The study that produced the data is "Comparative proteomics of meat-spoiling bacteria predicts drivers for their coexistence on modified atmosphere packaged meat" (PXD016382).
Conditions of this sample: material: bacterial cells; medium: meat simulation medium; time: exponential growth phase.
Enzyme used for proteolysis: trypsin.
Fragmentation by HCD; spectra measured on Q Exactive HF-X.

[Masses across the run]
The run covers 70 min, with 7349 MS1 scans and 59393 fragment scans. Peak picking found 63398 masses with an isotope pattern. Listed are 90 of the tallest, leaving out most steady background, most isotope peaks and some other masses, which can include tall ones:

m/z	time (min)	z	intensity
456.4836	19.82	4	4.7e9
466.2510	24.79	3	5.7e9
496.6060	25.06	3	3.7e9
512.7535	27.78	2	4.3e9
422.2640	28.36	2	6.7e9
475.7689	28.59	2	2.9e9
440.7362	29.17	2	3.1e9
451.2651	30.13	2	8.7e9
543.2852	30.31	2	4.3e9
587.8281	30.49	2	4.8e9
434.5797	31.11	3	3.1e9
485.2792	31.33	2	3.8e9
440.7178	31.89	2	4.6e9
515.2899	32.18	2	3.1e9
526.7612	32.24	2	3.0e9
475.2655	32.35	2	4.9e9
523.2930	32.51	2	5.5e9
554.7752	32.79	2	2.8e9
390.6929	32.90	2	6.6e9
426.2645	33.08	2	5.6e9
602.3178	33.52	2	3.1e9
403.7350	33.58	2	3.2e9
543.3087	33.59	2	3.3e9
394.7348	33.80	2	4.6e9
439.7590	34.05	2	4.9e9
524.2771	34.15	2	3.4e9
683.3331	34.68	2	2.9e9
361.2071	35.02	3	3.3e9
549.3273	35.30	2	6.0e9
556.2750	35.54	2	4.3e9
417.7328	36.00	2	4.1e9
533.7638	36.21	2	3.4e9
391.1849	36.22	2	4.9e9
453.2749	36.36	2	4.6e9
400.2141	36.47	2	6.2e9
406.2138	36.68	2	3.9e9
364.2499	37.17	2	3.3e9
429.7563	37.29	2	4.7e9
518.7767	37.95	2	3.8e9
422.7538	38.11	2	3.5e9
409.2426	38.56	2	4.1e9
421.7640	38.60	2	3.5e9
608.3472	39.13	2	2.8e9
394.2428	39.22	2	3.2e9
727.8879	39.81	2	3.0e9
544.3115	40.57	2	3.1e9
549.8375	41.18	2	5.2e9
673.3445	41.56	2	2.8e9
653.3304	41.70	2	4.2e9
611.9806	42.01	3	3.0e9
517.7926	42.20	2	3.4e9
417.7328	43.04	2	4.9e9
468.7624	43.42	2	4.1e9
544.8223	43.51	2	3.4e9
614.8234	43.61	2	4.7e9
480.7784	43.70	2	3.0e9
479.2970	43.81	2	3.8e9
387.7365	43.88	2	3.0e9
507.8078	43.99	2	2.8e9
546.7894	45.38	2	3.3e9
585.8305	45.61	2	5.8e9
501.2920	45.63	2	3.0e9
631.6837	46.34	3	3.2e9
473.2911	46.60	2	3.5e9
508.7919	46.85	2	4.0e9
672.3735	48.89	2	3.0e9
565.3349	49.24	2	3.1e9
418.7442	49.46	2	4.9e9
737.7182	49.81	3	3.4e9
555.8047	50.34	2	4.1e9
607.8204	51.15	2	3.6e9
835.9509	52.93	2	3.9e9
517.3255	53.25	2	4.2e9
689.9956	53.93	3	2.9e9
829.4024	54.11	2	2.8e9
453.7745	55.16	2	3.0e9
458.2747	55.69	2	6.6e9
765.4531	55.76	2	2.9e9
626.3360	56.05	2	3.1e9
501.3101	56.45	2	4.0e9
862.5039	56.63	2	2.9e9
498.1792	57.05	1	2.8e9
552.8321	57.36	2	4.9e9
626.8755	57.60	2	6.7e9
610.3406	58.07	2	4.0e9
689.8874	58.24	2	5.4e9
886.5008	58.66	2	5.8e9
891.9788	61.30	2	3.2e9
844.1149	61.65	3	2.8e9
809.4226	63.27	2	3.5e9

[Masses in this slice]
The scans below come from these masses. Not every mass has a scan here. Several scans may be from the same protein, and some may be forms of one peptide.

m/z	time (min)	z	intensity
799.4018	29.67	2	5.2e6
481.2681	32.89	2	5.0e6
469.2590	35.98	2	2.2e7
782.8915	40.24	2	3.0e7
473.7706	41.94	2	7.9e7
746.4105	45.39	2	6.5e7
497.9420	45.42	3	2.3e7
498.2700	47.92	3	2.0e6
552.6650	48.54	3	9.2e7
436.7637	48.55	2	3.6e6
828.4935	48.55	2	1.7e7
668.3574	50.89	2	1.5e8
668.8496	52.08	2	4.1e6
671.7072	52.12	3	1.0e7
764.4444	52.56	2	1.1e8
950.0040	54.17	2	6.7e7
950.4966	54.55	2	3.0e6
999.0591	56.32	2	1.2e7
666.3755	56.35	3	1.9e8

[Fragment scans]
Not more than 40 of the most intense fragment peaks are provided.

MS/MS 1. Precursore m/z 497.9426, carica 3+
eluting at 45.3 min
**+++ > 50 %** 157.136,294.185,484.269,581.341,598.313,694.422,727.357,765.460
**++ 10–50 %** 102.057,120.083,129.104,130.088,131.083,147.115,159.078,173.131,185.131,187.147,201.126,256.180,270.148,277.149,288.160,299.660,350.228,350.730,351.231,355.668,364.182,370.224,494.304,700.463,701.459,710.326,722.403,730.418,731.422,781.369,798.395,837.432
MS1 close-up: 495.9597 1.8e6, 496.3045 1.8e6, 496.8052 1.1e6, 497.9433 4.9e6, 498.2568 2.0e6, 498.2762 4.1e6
Match: RVNNNEAISSLFK
Posterior probability: 0.99
Close rivals: none in contention
Source protein: Ribose-phosphate pyrophosphokinase (prs, A0A9Q3XSF8)
Annotation: 102.057: imm E | 120.083: imm F | 129.104: y1-18 | 130.088: y1-17 | 147.115: y1 | 157.136: int AI-28 | 173.131: int IS-28 | 185.131: int AI | 201.126: int IS | 256.180: b2 | 270.148: int ISS-18 | 288.160: int ISS | 294.185: y2 | 299.660: b5^2+ | 355.668: b6-17^2+ | 364.182: b6^2+ | 370.224: b3 | 484.269: b4 | 494.304: y4 | 581.341: y5 | 598.313: b5 | 694.422: y6 | 710.326: b6-17 | 727.357: b6 | 765.460: y7 | 781.369: b7-17 | 798.395: b7

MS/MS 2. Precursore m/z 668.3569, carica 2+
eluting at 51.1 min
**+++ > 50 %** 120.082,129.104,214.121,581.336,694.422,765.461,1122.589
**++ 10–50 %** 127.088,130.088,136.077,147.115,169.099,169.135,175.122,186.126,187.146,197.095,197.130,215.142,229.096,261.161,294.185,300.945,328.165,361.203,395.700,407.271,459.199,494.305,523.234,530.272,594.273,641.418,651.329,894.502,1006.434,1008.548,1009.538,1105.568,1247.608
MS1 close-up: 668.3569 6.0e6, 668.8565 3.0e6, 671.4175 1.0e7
Against scan 1, this peptide measures about 156.11 Da lighter. The peaks in common include scan 1's y1, y2, y4, y5, y6 and y7. Shifted by that mass: that scan's b3 to 214.121 (b2 here), b4 to 328.165 (b3 here).
Match: VNNNEAISSLFK
Posterior probability: 0.99
Close rivals: none in contention
Source protein: Ribose-phosphate pyrophosphokinase (prs, A0A9Q3XSF8)
Annotation: 120.082: imm F | 129.104: y1-18 | 130.088: y1-17 | 147.115: y1 | 186.126: a2 | 197.095: b2-17 | 214.121: b2 | 229.096: int NN | 261.161: int LF | 294.185: y2 | 328.165: b3 | 407.271: y3 | 494.305: y4 | 581.336: y5 | 694.422: y6 | 765.461: y7 | 894.502: y8 | 1008.548: y9 | 1105.568: y10-17 | 1122.589: y10

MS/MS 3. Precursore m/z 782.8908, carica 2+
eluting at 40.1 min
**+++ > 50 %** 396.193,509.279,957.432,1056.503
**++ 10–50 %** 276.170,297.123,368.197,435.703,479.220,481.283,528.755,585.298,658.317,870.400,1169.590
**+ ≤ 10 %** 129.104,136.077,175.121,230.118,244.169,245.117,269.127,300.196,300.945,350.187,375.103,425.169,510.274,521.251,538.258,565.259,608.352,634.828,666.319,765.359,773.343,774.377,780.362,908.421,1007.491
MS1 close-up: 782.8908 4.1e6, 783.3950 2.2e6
Match: (-17.03)-QNAVIVSPDHGGMTR
Posterior probability: 0.99
Close rivals: none in contention
Source protein: Ribose-phosphate pyrophosphokinase (prs, A0A9Q3XSF8)
Annotation: 175.121: y1 | 269.127: a3 | 276.170: y2 | 297.123: b3 | 300.196: int IVS | 368.197: a4 | 396.193: b4 | 435.703: y8^2+ | 479.220: y9^2+ | 481.283: a5 | 509.279: b5 | 528.755: y10^2+ | 585.298: y11^2+ | 608.352: b6 | 634.828: y12^2+ | 658.317: y6 | 773.343: y7 | 774.377: precursor-17^2+ | 870.400: y8 | 957.432: y9 | 1056.503: y10 | 1169.590: y11

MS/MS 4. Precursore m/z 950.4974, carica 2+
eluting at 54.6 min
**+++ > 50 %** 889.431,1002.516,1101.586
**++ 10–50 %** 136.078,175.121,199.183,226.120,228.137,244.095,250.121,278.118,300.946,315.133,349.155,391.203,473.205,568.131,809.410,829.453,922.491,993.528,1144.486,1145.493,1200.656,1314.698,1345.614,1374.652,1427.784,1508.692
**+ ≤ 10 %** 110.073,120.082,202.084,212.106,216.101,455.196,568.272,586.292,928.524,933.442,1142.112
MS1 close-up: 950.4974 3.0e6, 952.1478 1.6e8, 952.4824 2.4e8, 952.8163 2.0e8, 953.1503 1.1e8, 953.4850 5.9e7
Match: ASAN(+0.98)QINVVLPYYGYAR
Posterior probability: 0.75
Close rivals: ASANQ(+0.98)INVVLPYYGYAR (prob. 0.15)
Source protein: Ribose-phosphate pyrophosphokinase (prs, A0A9Q3XSF8)
Annotation (first sequence): 136.078: imm Y | 175.121: y1 | 212.106: b3-18 | 216.101: int N(+0.98)Q-28 | 228.137: int IN | 244.095: int N(+0.98)Q | 315.133: int AN(+0.98)Q | 455.196: b5-18 | 473.205: b5 | 586.292: b6 | 889.431: y7 | 1002.516: y8 | 1101.586: y9 | 1200.656: y10 | 1314.698: y11 | 1427.784: y12

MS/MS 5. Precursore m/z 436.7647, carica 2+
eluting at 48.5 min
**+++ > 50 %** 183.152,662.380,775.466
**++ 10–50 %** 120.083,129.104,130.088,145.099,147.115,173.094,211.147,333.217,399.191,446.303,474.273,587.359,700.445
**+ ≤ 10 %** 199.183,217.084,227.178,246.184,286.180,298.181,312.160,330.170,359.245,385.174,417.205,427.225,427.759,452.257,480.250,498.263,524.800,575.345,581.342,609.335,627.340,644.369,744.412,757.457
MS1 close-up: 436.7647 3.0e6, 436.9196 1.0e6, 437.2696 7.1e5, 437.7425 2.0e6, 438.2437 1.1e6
Match: PLSEISVK
Posterior probability: 0.99
Close rivals: none in contention
Source protein: Ribose-phosphate pyrophosphokinase (prs, A0A9Q3XSF8)
Annotation: 129.104: y1-18 | 130.088: y1-17 | 147.115: y1 | 183.152: a2 | 211.147: b2 | 217.084: int SE | 246.184: y2 | 298.181: b3 | 312.160: int LSE-18 | 330.170: int LSE | 333.217: y3 | 417.205: int SEIS | 427.225: b4 | 427.759: precursor-18^2+ | 446.303: y4 | 575.345: y5 | 609.335: b6-18 | 627.340: b6 | 644.369: y6-18 | 662.380: y6 | 757.457: y7-18 | 775.466: y7

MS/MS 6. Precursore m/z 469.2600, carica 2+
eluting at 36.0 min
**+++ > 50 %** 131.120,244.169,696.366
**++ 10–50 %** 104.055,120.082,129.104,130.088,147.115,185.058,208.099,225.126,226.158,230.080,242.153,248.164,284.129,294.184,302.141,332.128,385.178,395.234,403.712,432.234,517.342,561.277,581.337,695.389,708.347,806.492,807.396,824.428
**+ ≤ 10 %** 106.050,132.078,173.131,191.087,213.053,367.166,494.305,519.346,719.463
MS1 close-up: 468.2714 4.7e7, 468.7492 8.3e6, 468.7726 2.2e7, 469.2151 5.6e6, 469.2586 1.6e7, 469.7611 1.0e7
Match: LQN(+0.98)SVFTK
Posterior probability: 0.99
Close rivals: none in contention
Source protein: Ribose-phosphate pyrophosphokinase (prs, A0A9Q3XSF8)
Annotation: 120.082: imm F | 129.104: y1-18 | 130.088: y1-17 | 147.115: y1 | 225.126: b2-17 | 242.153: b2 | 248.164: y2 | 284.129: int N(+0.98)SV-18 | 302.141: int N(+0.98)SV | 395.234: y3 | 403.712: y7-18^2+ | 494.305: y4 | 581.337: y5 | 696.366: y6 | 807.396: y7-17 | 824.428: y7

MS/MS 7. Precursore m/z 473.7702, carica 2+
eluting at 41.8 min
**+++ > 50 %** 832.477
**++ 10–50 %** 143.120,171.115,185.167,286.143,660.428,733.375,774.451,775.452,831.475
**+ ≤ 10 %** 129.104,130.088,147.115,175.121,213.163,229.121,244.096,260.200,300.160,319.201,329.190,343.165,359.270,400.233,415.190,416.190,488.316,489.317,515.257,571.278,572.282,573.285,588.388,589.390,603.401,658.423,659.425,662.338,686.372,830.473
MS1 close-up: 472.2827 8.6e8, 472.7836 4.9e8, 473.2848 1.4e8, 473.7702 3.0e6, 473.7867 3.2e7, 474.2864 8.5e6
Match: LVANMLER with an M+1 precursor
Posterior probability: 0.25
Close rivals: another sequence or form (prob. 0.75)
Source protein: Ribose-phosphate pyrophosphokinase (prs, A0A9Q3XSF8), if the peptide is right
Annotation: 175.121: y1 | 185.167: a2 | 213.163: b2 | 662.338: y5 | 733.375: y6

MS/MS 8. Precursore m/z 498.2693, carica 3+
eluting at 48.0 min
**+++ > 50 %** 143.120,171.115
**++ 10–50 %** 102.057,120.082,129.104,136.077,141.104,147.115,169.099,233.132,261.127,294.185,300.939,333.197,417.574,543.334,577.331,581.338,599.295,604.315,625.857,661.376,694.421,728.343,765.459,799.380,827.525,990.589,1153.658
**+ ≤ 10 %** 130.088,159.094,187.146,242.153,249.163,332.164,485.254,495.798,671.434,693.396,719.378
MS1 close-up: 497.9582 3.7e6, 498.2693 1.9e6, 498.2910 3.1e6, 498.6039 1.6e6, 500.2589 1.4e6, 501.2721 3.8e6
Compared with scan 1, this peptide measures about 0.98 Da heavier. The peaks in common include that scan's y1, y2, y5, y6 and y7. Shifted by that mass: that scan's b4 to 485.254, b5 to 599.295, b6 to 728.343, b7 to 799.380.
Match: RVNN(+0.98)NEAISSLFK
Posterior probability: 0.55
Close rivals: RVN(+0.98)NNEAISSLFK (prob. 0.40)
Source protein: Ribose-phosphate pyrophosphokinase (prs, A0A9Q3XSF8)
Annotation (first sequence): 102.057: imm E | 120.082: imm F | 129.104: y1-18 | 130.088: y1-17 | 147.115: y1 | 294.185: y2 | 485.254: b4 | 581.338: y5 | 599.295: b5 | 694.421: y6 | 728.343: b6 | 765.459: y7 | 799.380: b7

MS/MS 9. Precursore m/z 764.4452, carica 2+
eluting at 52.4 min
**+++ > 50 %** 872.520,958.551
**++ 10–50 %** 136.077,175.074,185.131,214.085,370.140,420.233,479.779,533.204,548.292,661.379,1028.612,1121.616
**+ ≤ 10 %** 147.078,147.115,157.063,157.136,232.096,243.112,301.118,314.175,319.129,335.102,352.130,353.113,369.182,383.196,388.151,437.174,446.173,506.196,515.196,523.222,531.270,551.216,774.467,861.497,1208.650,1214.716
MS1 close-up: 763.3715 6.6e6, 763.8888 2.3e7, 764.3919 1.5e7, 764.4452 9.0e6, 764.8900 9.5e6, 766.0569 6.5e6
Match: IAESVGVPLSEISVK
Posterior probability: 0.90
Close rivals: none in contention
Source protein: Ribose-phosphate pyrophosphokinase (prs, A0A9Q3XSF8)
Annotation: 147.115: y1 | 157.136: a2 | 185.131: b2 | 314.175: b3 | 383.196: b4-18 | 872.520: y8 | 1028.612: y10 | 1214.716: y12

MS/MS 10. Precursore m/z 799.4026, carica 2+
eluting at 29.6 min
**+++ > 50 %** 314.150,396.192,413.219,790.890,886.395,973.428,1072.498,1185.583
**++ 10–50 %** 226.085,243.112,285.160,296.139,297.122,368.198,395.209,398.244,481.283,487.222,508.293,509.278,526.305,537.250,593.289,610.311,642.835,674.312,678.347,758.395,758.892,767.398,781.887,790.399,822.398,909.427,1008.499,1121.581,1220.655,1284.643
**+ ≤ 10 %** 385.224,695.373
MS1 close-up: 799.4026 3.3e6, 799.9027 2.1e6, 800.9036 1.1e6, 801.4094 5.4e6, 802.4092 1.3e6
Match: QNAVIVSPDHGGM(+15.99)TR
Posterior probability: 0.99
Close rivals: none in contention
Source protein: Ribose-phosphate pyrophosphokinase (prs, A0A9Q3XSF8)
Annotation: 226.085: b2-17 | 243.112: b2 | 285.160: int NAV | 296.139: b3-18 | 297.122: b3-17 | 314.150: b3 | 385.224: a4 | 395.209: b4-18 | 396.192: b4-17 | 398.244: int NAVI | 413.219: b4 | 487.222: y9^2+ | 508.293: b5-18 | 509.278: b5-17 | 526.305: b5 | 537.250: y5 | 593.289: y11^2+ | 610.311: y6-64 | 642.835: y12^2+ | 674.312: y6 | 678.347: y13^2+ | 767.398: precursor-64^2+ | 790.399: precursor-18^2+ | 790.890: precursor-17^2+ | 822.398: y8-64 | 886.395: y8 | 909.427: y9-64 | 973.428: y9 | 1008.499: y10-64 | 1072.498: y10 | 1121.581: y11-64 | 1185.583: y11 | 1220.655: y12-64 | 1284.643: y12

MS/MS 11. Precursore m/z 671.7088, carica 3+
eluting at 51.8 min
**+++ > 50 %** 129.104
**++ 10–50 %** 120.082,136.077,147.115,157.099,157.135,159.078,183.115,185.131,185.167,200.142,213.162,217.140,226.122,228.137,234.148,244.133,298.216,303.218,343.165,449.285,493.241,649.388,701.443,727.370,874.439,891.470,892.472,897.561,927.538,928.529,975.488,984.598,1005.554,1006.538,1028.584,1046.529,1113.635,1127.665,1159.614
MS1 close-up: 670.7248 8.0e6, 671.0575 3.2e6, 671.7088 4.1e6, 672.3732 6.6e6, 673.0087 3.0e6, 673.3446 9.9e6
Match: NLNNM(+15.99)LALESPVAVIDKR
Posterior probability: 0.90
Close rivals: none in contention
Source protein: Ribose-phosphate pyrophosphokinase (prs, A0A9Q3XSF8)
Annotation: 200.142: a2 | 228.137: b2 | 303.218: y2 | 449.285: y8^2+ | 649.388: y12^2+ | 701.443: y6 | 897.561: y8 | 984.598: y9 | 1113.635: y10
Likely interfering peptide: IALATFSTYTQK, charge 2, m/z 672.37; its peaks: 147.115: y1 | 185.131: b2 | 298.216: b3 | 727.370: y6 | 874.439: y7 | 975.488: y8 | 1046.529: y9 | 1159.614: y10

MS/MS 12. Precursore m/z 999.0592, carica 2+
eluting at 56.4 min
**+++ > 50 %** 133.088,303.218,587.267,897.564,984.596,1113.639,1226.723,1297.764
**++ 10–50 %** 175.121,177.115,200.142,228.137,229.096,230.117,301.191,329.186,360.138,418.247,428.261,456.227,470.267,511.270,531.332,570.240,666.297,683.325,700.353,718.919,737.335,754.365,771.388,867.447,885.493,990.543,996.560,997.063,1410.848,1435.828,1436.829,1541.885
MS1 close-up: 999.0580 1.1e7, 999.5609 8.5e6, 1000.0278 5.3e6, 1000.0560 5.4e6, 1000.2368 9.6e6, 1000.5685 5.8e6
Against scan 11, the neutral mass is about 16.00 Da lighter. Shared peaks include that scan's b2, y2, y8, y9 and y10.
Match: NLNNMLALESPVAVIDKR
Posterior probability: 0.99
Close rivals: none in contention
Source protein: Ribose-phosphate pyrophosphokinase (prs, A0A9Q3XSF8)
Annotation: 175.121: y1 | 200.142: a2 | 228.137: b2 | 229.096: int NN | 303.218: y2 | 360.138: int NNM | 418.247: y3 | 456.227: b4 | 531.332: y4 | 570.240: b5-17 | 587.267: b5 | 683.325: b6-17 | 700.353: b6 | 754.365: b7-17 | 771.388: b7 | 867.447: b8-17 | 885.493: y16^2+ | 897.564: y8 | 984.596: y9 | 990.543: precursor-17^2+ | 1113.639: y10 | 1226.723: y11 | 1297.764: y12 | 1410.848: y13 | 1541.885: y14

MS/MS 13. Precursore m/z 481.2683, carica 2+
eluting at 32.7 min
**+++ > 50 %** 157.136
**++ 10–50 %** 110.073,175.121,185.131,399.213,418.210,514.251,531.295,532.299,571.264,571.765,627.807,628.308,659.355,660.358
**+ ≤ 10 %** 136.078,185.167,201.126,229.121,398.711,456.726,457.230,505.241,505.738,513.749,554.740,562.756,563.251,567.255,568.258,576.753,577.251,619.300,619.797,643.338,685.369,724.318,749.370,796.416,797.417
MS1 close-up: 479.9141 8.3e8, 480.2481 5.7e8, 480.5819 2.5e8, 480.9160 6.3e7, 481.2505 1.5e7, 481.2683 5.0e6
Match: LVANM(+15.99)LER
Posterior probability: 0.90
Close rivals: none in contention
Source protein: Ribose-phosphate pyrophosphokinase (prs, A0A9Q3XSF8)
Annotation: 175.121: y1 | 185.167: a2 | 749.370: y6

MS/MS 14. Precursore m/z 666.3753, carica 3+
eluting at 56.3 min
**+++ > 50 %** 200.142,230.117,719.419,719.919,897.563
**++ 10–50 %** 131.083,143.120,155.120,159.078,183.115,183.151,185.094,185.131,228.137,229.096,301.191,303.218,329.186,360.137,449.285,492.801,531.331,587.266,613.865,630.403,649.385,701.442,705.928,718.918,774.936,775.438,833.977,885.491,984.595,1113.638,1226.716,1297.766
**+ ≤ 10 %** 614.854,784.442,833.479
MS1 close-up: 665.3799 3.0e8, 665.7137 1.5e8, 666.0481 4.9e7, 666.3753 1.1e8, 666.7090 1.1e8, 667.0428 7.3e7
The same neutral mass as scan 12, at another charge and at about the same time. Shared peaks include scan 12's y2, y4, y8, y9, y10, y11, y12 and y16^2+.
Match: NLNNMLALESPVAVIDKR
Posterior probability: 0.99
Close rivals: none in contention
Source protein: Ribose-phosphate pyrophosphokinase (prs, A0A9Q3XSF8)
Annotation: 185.094: int SP | 185.131: int LA | 200.142: a2 | 228.137: b2 | 229.096: int NN | 303.218: y2 | 360.137: int NNM | 449.285: y8^2+ | 492.801: y9^2+ | 531.331: y4 | 587.266: b5 | 613.865: y11^2+ | 630.403: y5 | 649.385: y12^2+ | 701.442: y6 | 705.928: y13^2+ | 885.491: y16^2+ | 897.563: y8 | 984.595: y9 | 1113.638: y10 | 1226.716: y11 | 1297.766: y12

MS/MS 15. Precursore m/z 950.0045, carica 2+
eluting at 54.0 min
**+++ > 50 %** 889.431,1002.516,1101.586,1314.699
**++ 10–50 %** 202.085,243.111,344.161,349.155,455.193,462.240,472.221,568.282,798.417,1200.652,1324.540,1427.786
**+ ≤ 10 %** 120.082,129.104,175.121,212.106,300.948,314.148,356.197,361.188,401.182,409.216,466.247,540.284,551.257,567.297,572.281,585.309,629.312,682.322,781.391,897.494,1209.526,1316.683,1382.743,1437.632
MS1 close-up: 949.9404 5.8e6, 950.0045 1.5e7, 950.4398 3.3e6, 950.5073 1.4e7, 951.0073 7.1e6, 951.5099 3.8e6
Match: ASANQINVVLPYYGYAR
Posterior probability: 0.99
Close rivals: none in contention
Source protein: Ribose-phosphate pyrophosphokinase (prs, A0A9Q3XSF8)
Annotation: 175.121: y1 | 212.106: b3-18 | 243.111: int NQ | 314.148: int ANQ | 344.161: b4 | 356.197: int NQI | 401.182: int SANQ | 455.193: b5-17 | 466.247: y4 | 472.221: b5 | 567.297: b6-18 | 568.282: b6-17 | 585.309: b6 | 629.312: y5 | 682.322: b7-17 | 781.391: b8-17 | 798.417: b8 | 889.431: y7 | 897.494: b9 | 1002.516: y8 | 1101.586: y9 | 1200.652: y10 | 1314.699: y11 | 1427.786: y12

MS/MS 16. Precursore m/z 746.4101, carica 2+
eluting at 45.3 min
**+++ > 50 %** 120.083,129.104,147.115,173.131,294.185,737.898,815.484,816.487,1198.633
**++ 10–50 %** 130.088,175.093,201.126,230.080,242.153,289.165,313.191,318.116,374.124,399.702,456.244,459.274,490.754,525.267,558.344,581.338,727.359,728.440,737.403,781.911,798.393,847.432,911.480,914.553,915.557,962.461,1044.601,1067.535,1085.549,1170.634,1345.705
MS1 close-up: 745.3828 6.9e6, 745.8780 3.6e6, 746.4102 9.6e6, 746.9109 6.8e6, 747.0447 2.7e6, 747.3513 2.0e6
Same neutral mass as scan 1, at another charge and at about the same time. Recurring here: scan 1's b6, b7, y1, y2 and y5.
Match: RVNNNEAISSLFK
Posterior probability: 0.99
Close rivals: none in contention
Source protein: Ribose-phosphate pyrophosphokinase (prs, A0A9Q3XSF8)
Annotation: 120.083: imm F | 129.104: y1-18 | 130.088: y1-17 | 147.115: y1 | 173.131: int IS-28 | 201.126: int IS | 294.185: y2 | 399.702: b7^2+ | 456.244: b8^2+ | 490.754: b9-18^2+ | 581.338: y5 | 727.359: b6 | 737.403: precursor-18^2+ | 737.898: precursor-17^2+ | 798.393: b7 | 911.480: b8 | 1067.535: b10-18 | 1085.549: b10 | 1170.634: a11 | 1198.633: b11 | 1345.705: b12
Likely interfering peptide: MADEEVSGLVAVNR, charge 2, m/z 745.38; its peaks: 289.165: y2 | 318.116: b3 | 459.274: y4 | 558.344: y5 | 815.484: y8 | 914.553: y9

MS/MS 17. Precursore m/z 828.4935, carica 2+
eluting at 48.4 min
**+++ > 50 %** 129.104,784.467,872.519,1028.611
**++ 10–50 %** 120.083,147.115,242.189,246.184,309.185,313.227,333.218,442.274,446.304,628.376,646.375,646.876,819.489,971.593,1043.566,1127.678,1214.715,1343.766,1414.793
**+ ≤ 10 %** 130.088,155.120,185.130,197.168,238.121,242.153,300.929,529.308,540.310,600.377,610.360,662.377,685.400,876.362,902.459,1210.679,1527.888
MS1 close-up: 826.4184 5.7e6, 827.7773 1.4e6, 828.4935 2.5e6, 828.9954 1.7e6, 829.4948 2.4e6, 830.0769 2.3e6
Compared with scan 9, the neutral mass is about 128.10 Da heavier. Recurring here: that scan's y1, y8, y10 and y12. Shifted by that mass: scan 9's b2 to 313.227 (b3 here), b3 to 442.274 (b4 here).
Match: KIAESVGVPLSEISVK
Posterior probability: 0.99
Close rivals: none in contention
Source protein: Ribose-phosphate pyrophosphokinase (prs, A0A9Q3XSF8)
Annotation: 129.104: y1-18 | 130.088: y1-17 | 147.115: y1 | 185.130: int IA | 242.189: b2 | 246.184: y2 | 313.227: b3 | 333.218: y3 | 442.274: b4 | 446.304: y4 | 529.308: b5 | 540.310: int PLSEI | 600.377: a6 | 610.360: b6-18 | 628.376: b6 | 662.377: y6 | 685.400: b7 | 784.467: b8 | 819.489: precursor-18^2+ | 872.519: y8 | 971.593: y9 | 1028.611: y10 | 1127.678: y11 | 1210.679: b12 | 1214.715: y12 | 1343.766: y13 | 1414.793: y14 | 1527.888: y15

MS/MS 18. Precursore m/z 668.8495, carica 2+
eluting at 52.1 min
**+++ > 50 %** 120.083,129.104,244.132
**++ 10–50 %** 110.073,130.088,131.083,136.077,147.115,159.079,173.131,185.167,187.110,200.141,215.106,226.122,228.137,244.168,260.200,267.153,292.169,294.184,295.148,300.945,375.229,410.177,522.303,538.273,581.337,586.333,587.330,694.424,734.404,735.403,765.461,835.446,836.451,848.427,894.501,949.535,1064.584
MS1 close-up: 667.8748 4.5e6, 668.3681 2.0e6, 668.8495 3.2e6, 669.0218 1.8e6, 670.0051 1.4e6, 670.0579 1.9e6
Compared with scan 2, this peptide measures about 0.99 Da heavier. Recurring here: scan 2's y1, y2, y5, y6, y7 and y8. Moved by the same mass: that scan's b2 to 215.106.
Match: VN(+0.98)NNEAISSLFK
Posterior probability: 0.98
Close rivals: none in contention
Source protein: Ribose-phosphate pyrophosphokinase (prs, A0A9Q3XSF8)
Annotation: 120.083: imm F | 129.104: y1-18 | 130.088: y1-17 | 147.115: y1 | 187.110: a2 | 215.106: b2 | 294.184: y2 | 581.337: y5 | 694.424: y6 | 765.461: y7 | 894.501: y8

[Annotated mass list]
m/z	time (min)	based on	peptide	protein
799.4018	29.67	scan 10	QNAVIVSPDHGGM(+15.99)TR	prs
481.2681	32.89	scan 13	LVANM(+15.99)LER	prs
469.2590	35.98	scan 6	LQN(+0.98)SVFTK	prs
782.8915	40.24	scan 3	(-17.03)-QNAVIVSPDHGGMTR	prs
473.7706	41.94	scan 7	LVANMLER with an M+1 precursor (only a guess)	prs, if the peptide is right
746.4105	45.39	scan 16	RVNNNEAISSLFK	prs
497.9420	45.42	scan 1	RVNNNEAISSLFK	prs
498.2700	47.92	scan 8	RVNN(+0.98)NEAISSLFK (site uncertain)	prs
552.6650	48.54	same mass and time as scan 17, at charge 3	KIAESVGVPLSEISVK	prs
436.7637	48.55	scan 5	PLSEISVK	prs
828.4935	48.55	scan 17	KIAESVGVPLSEISVK	prs
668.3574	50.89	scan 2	VNNNEAISSLFK	prs
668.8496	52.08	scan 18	VN(+0.98)NNEAISSLFK	prs
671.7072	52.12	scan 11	NLNNM(+15.99)LALESPVAVIDKR	prs
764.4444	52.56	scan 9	IAESVGVPLSEISVK	prs
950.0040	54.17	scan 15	ASANQINVVLPYYGYAR	prs
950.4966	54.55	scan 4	ASAN(+0.98)QINVVLPYYGYAR (site uncertain)	prs
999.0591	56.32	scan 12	NLNNMLALESPVAVIDKR	prs
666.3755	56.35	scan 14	NLNNMLALESPVAVIDKR	prs

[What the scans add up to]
- Scans 1, 2, 3, 4, 5, 6, 8, 9, 10, 11, 12, 13, 14, 15, 16, 17 and 18: 10 peptides of Ribose-phosphate pyrophosphokinase (prs, A0A9Q3XSF8). These scans cover residues 20-35, 82-98, 113-120, 166-180, 183-200, 266-273 and 306-318 of its 326 residues. Scan 7 may belong here too.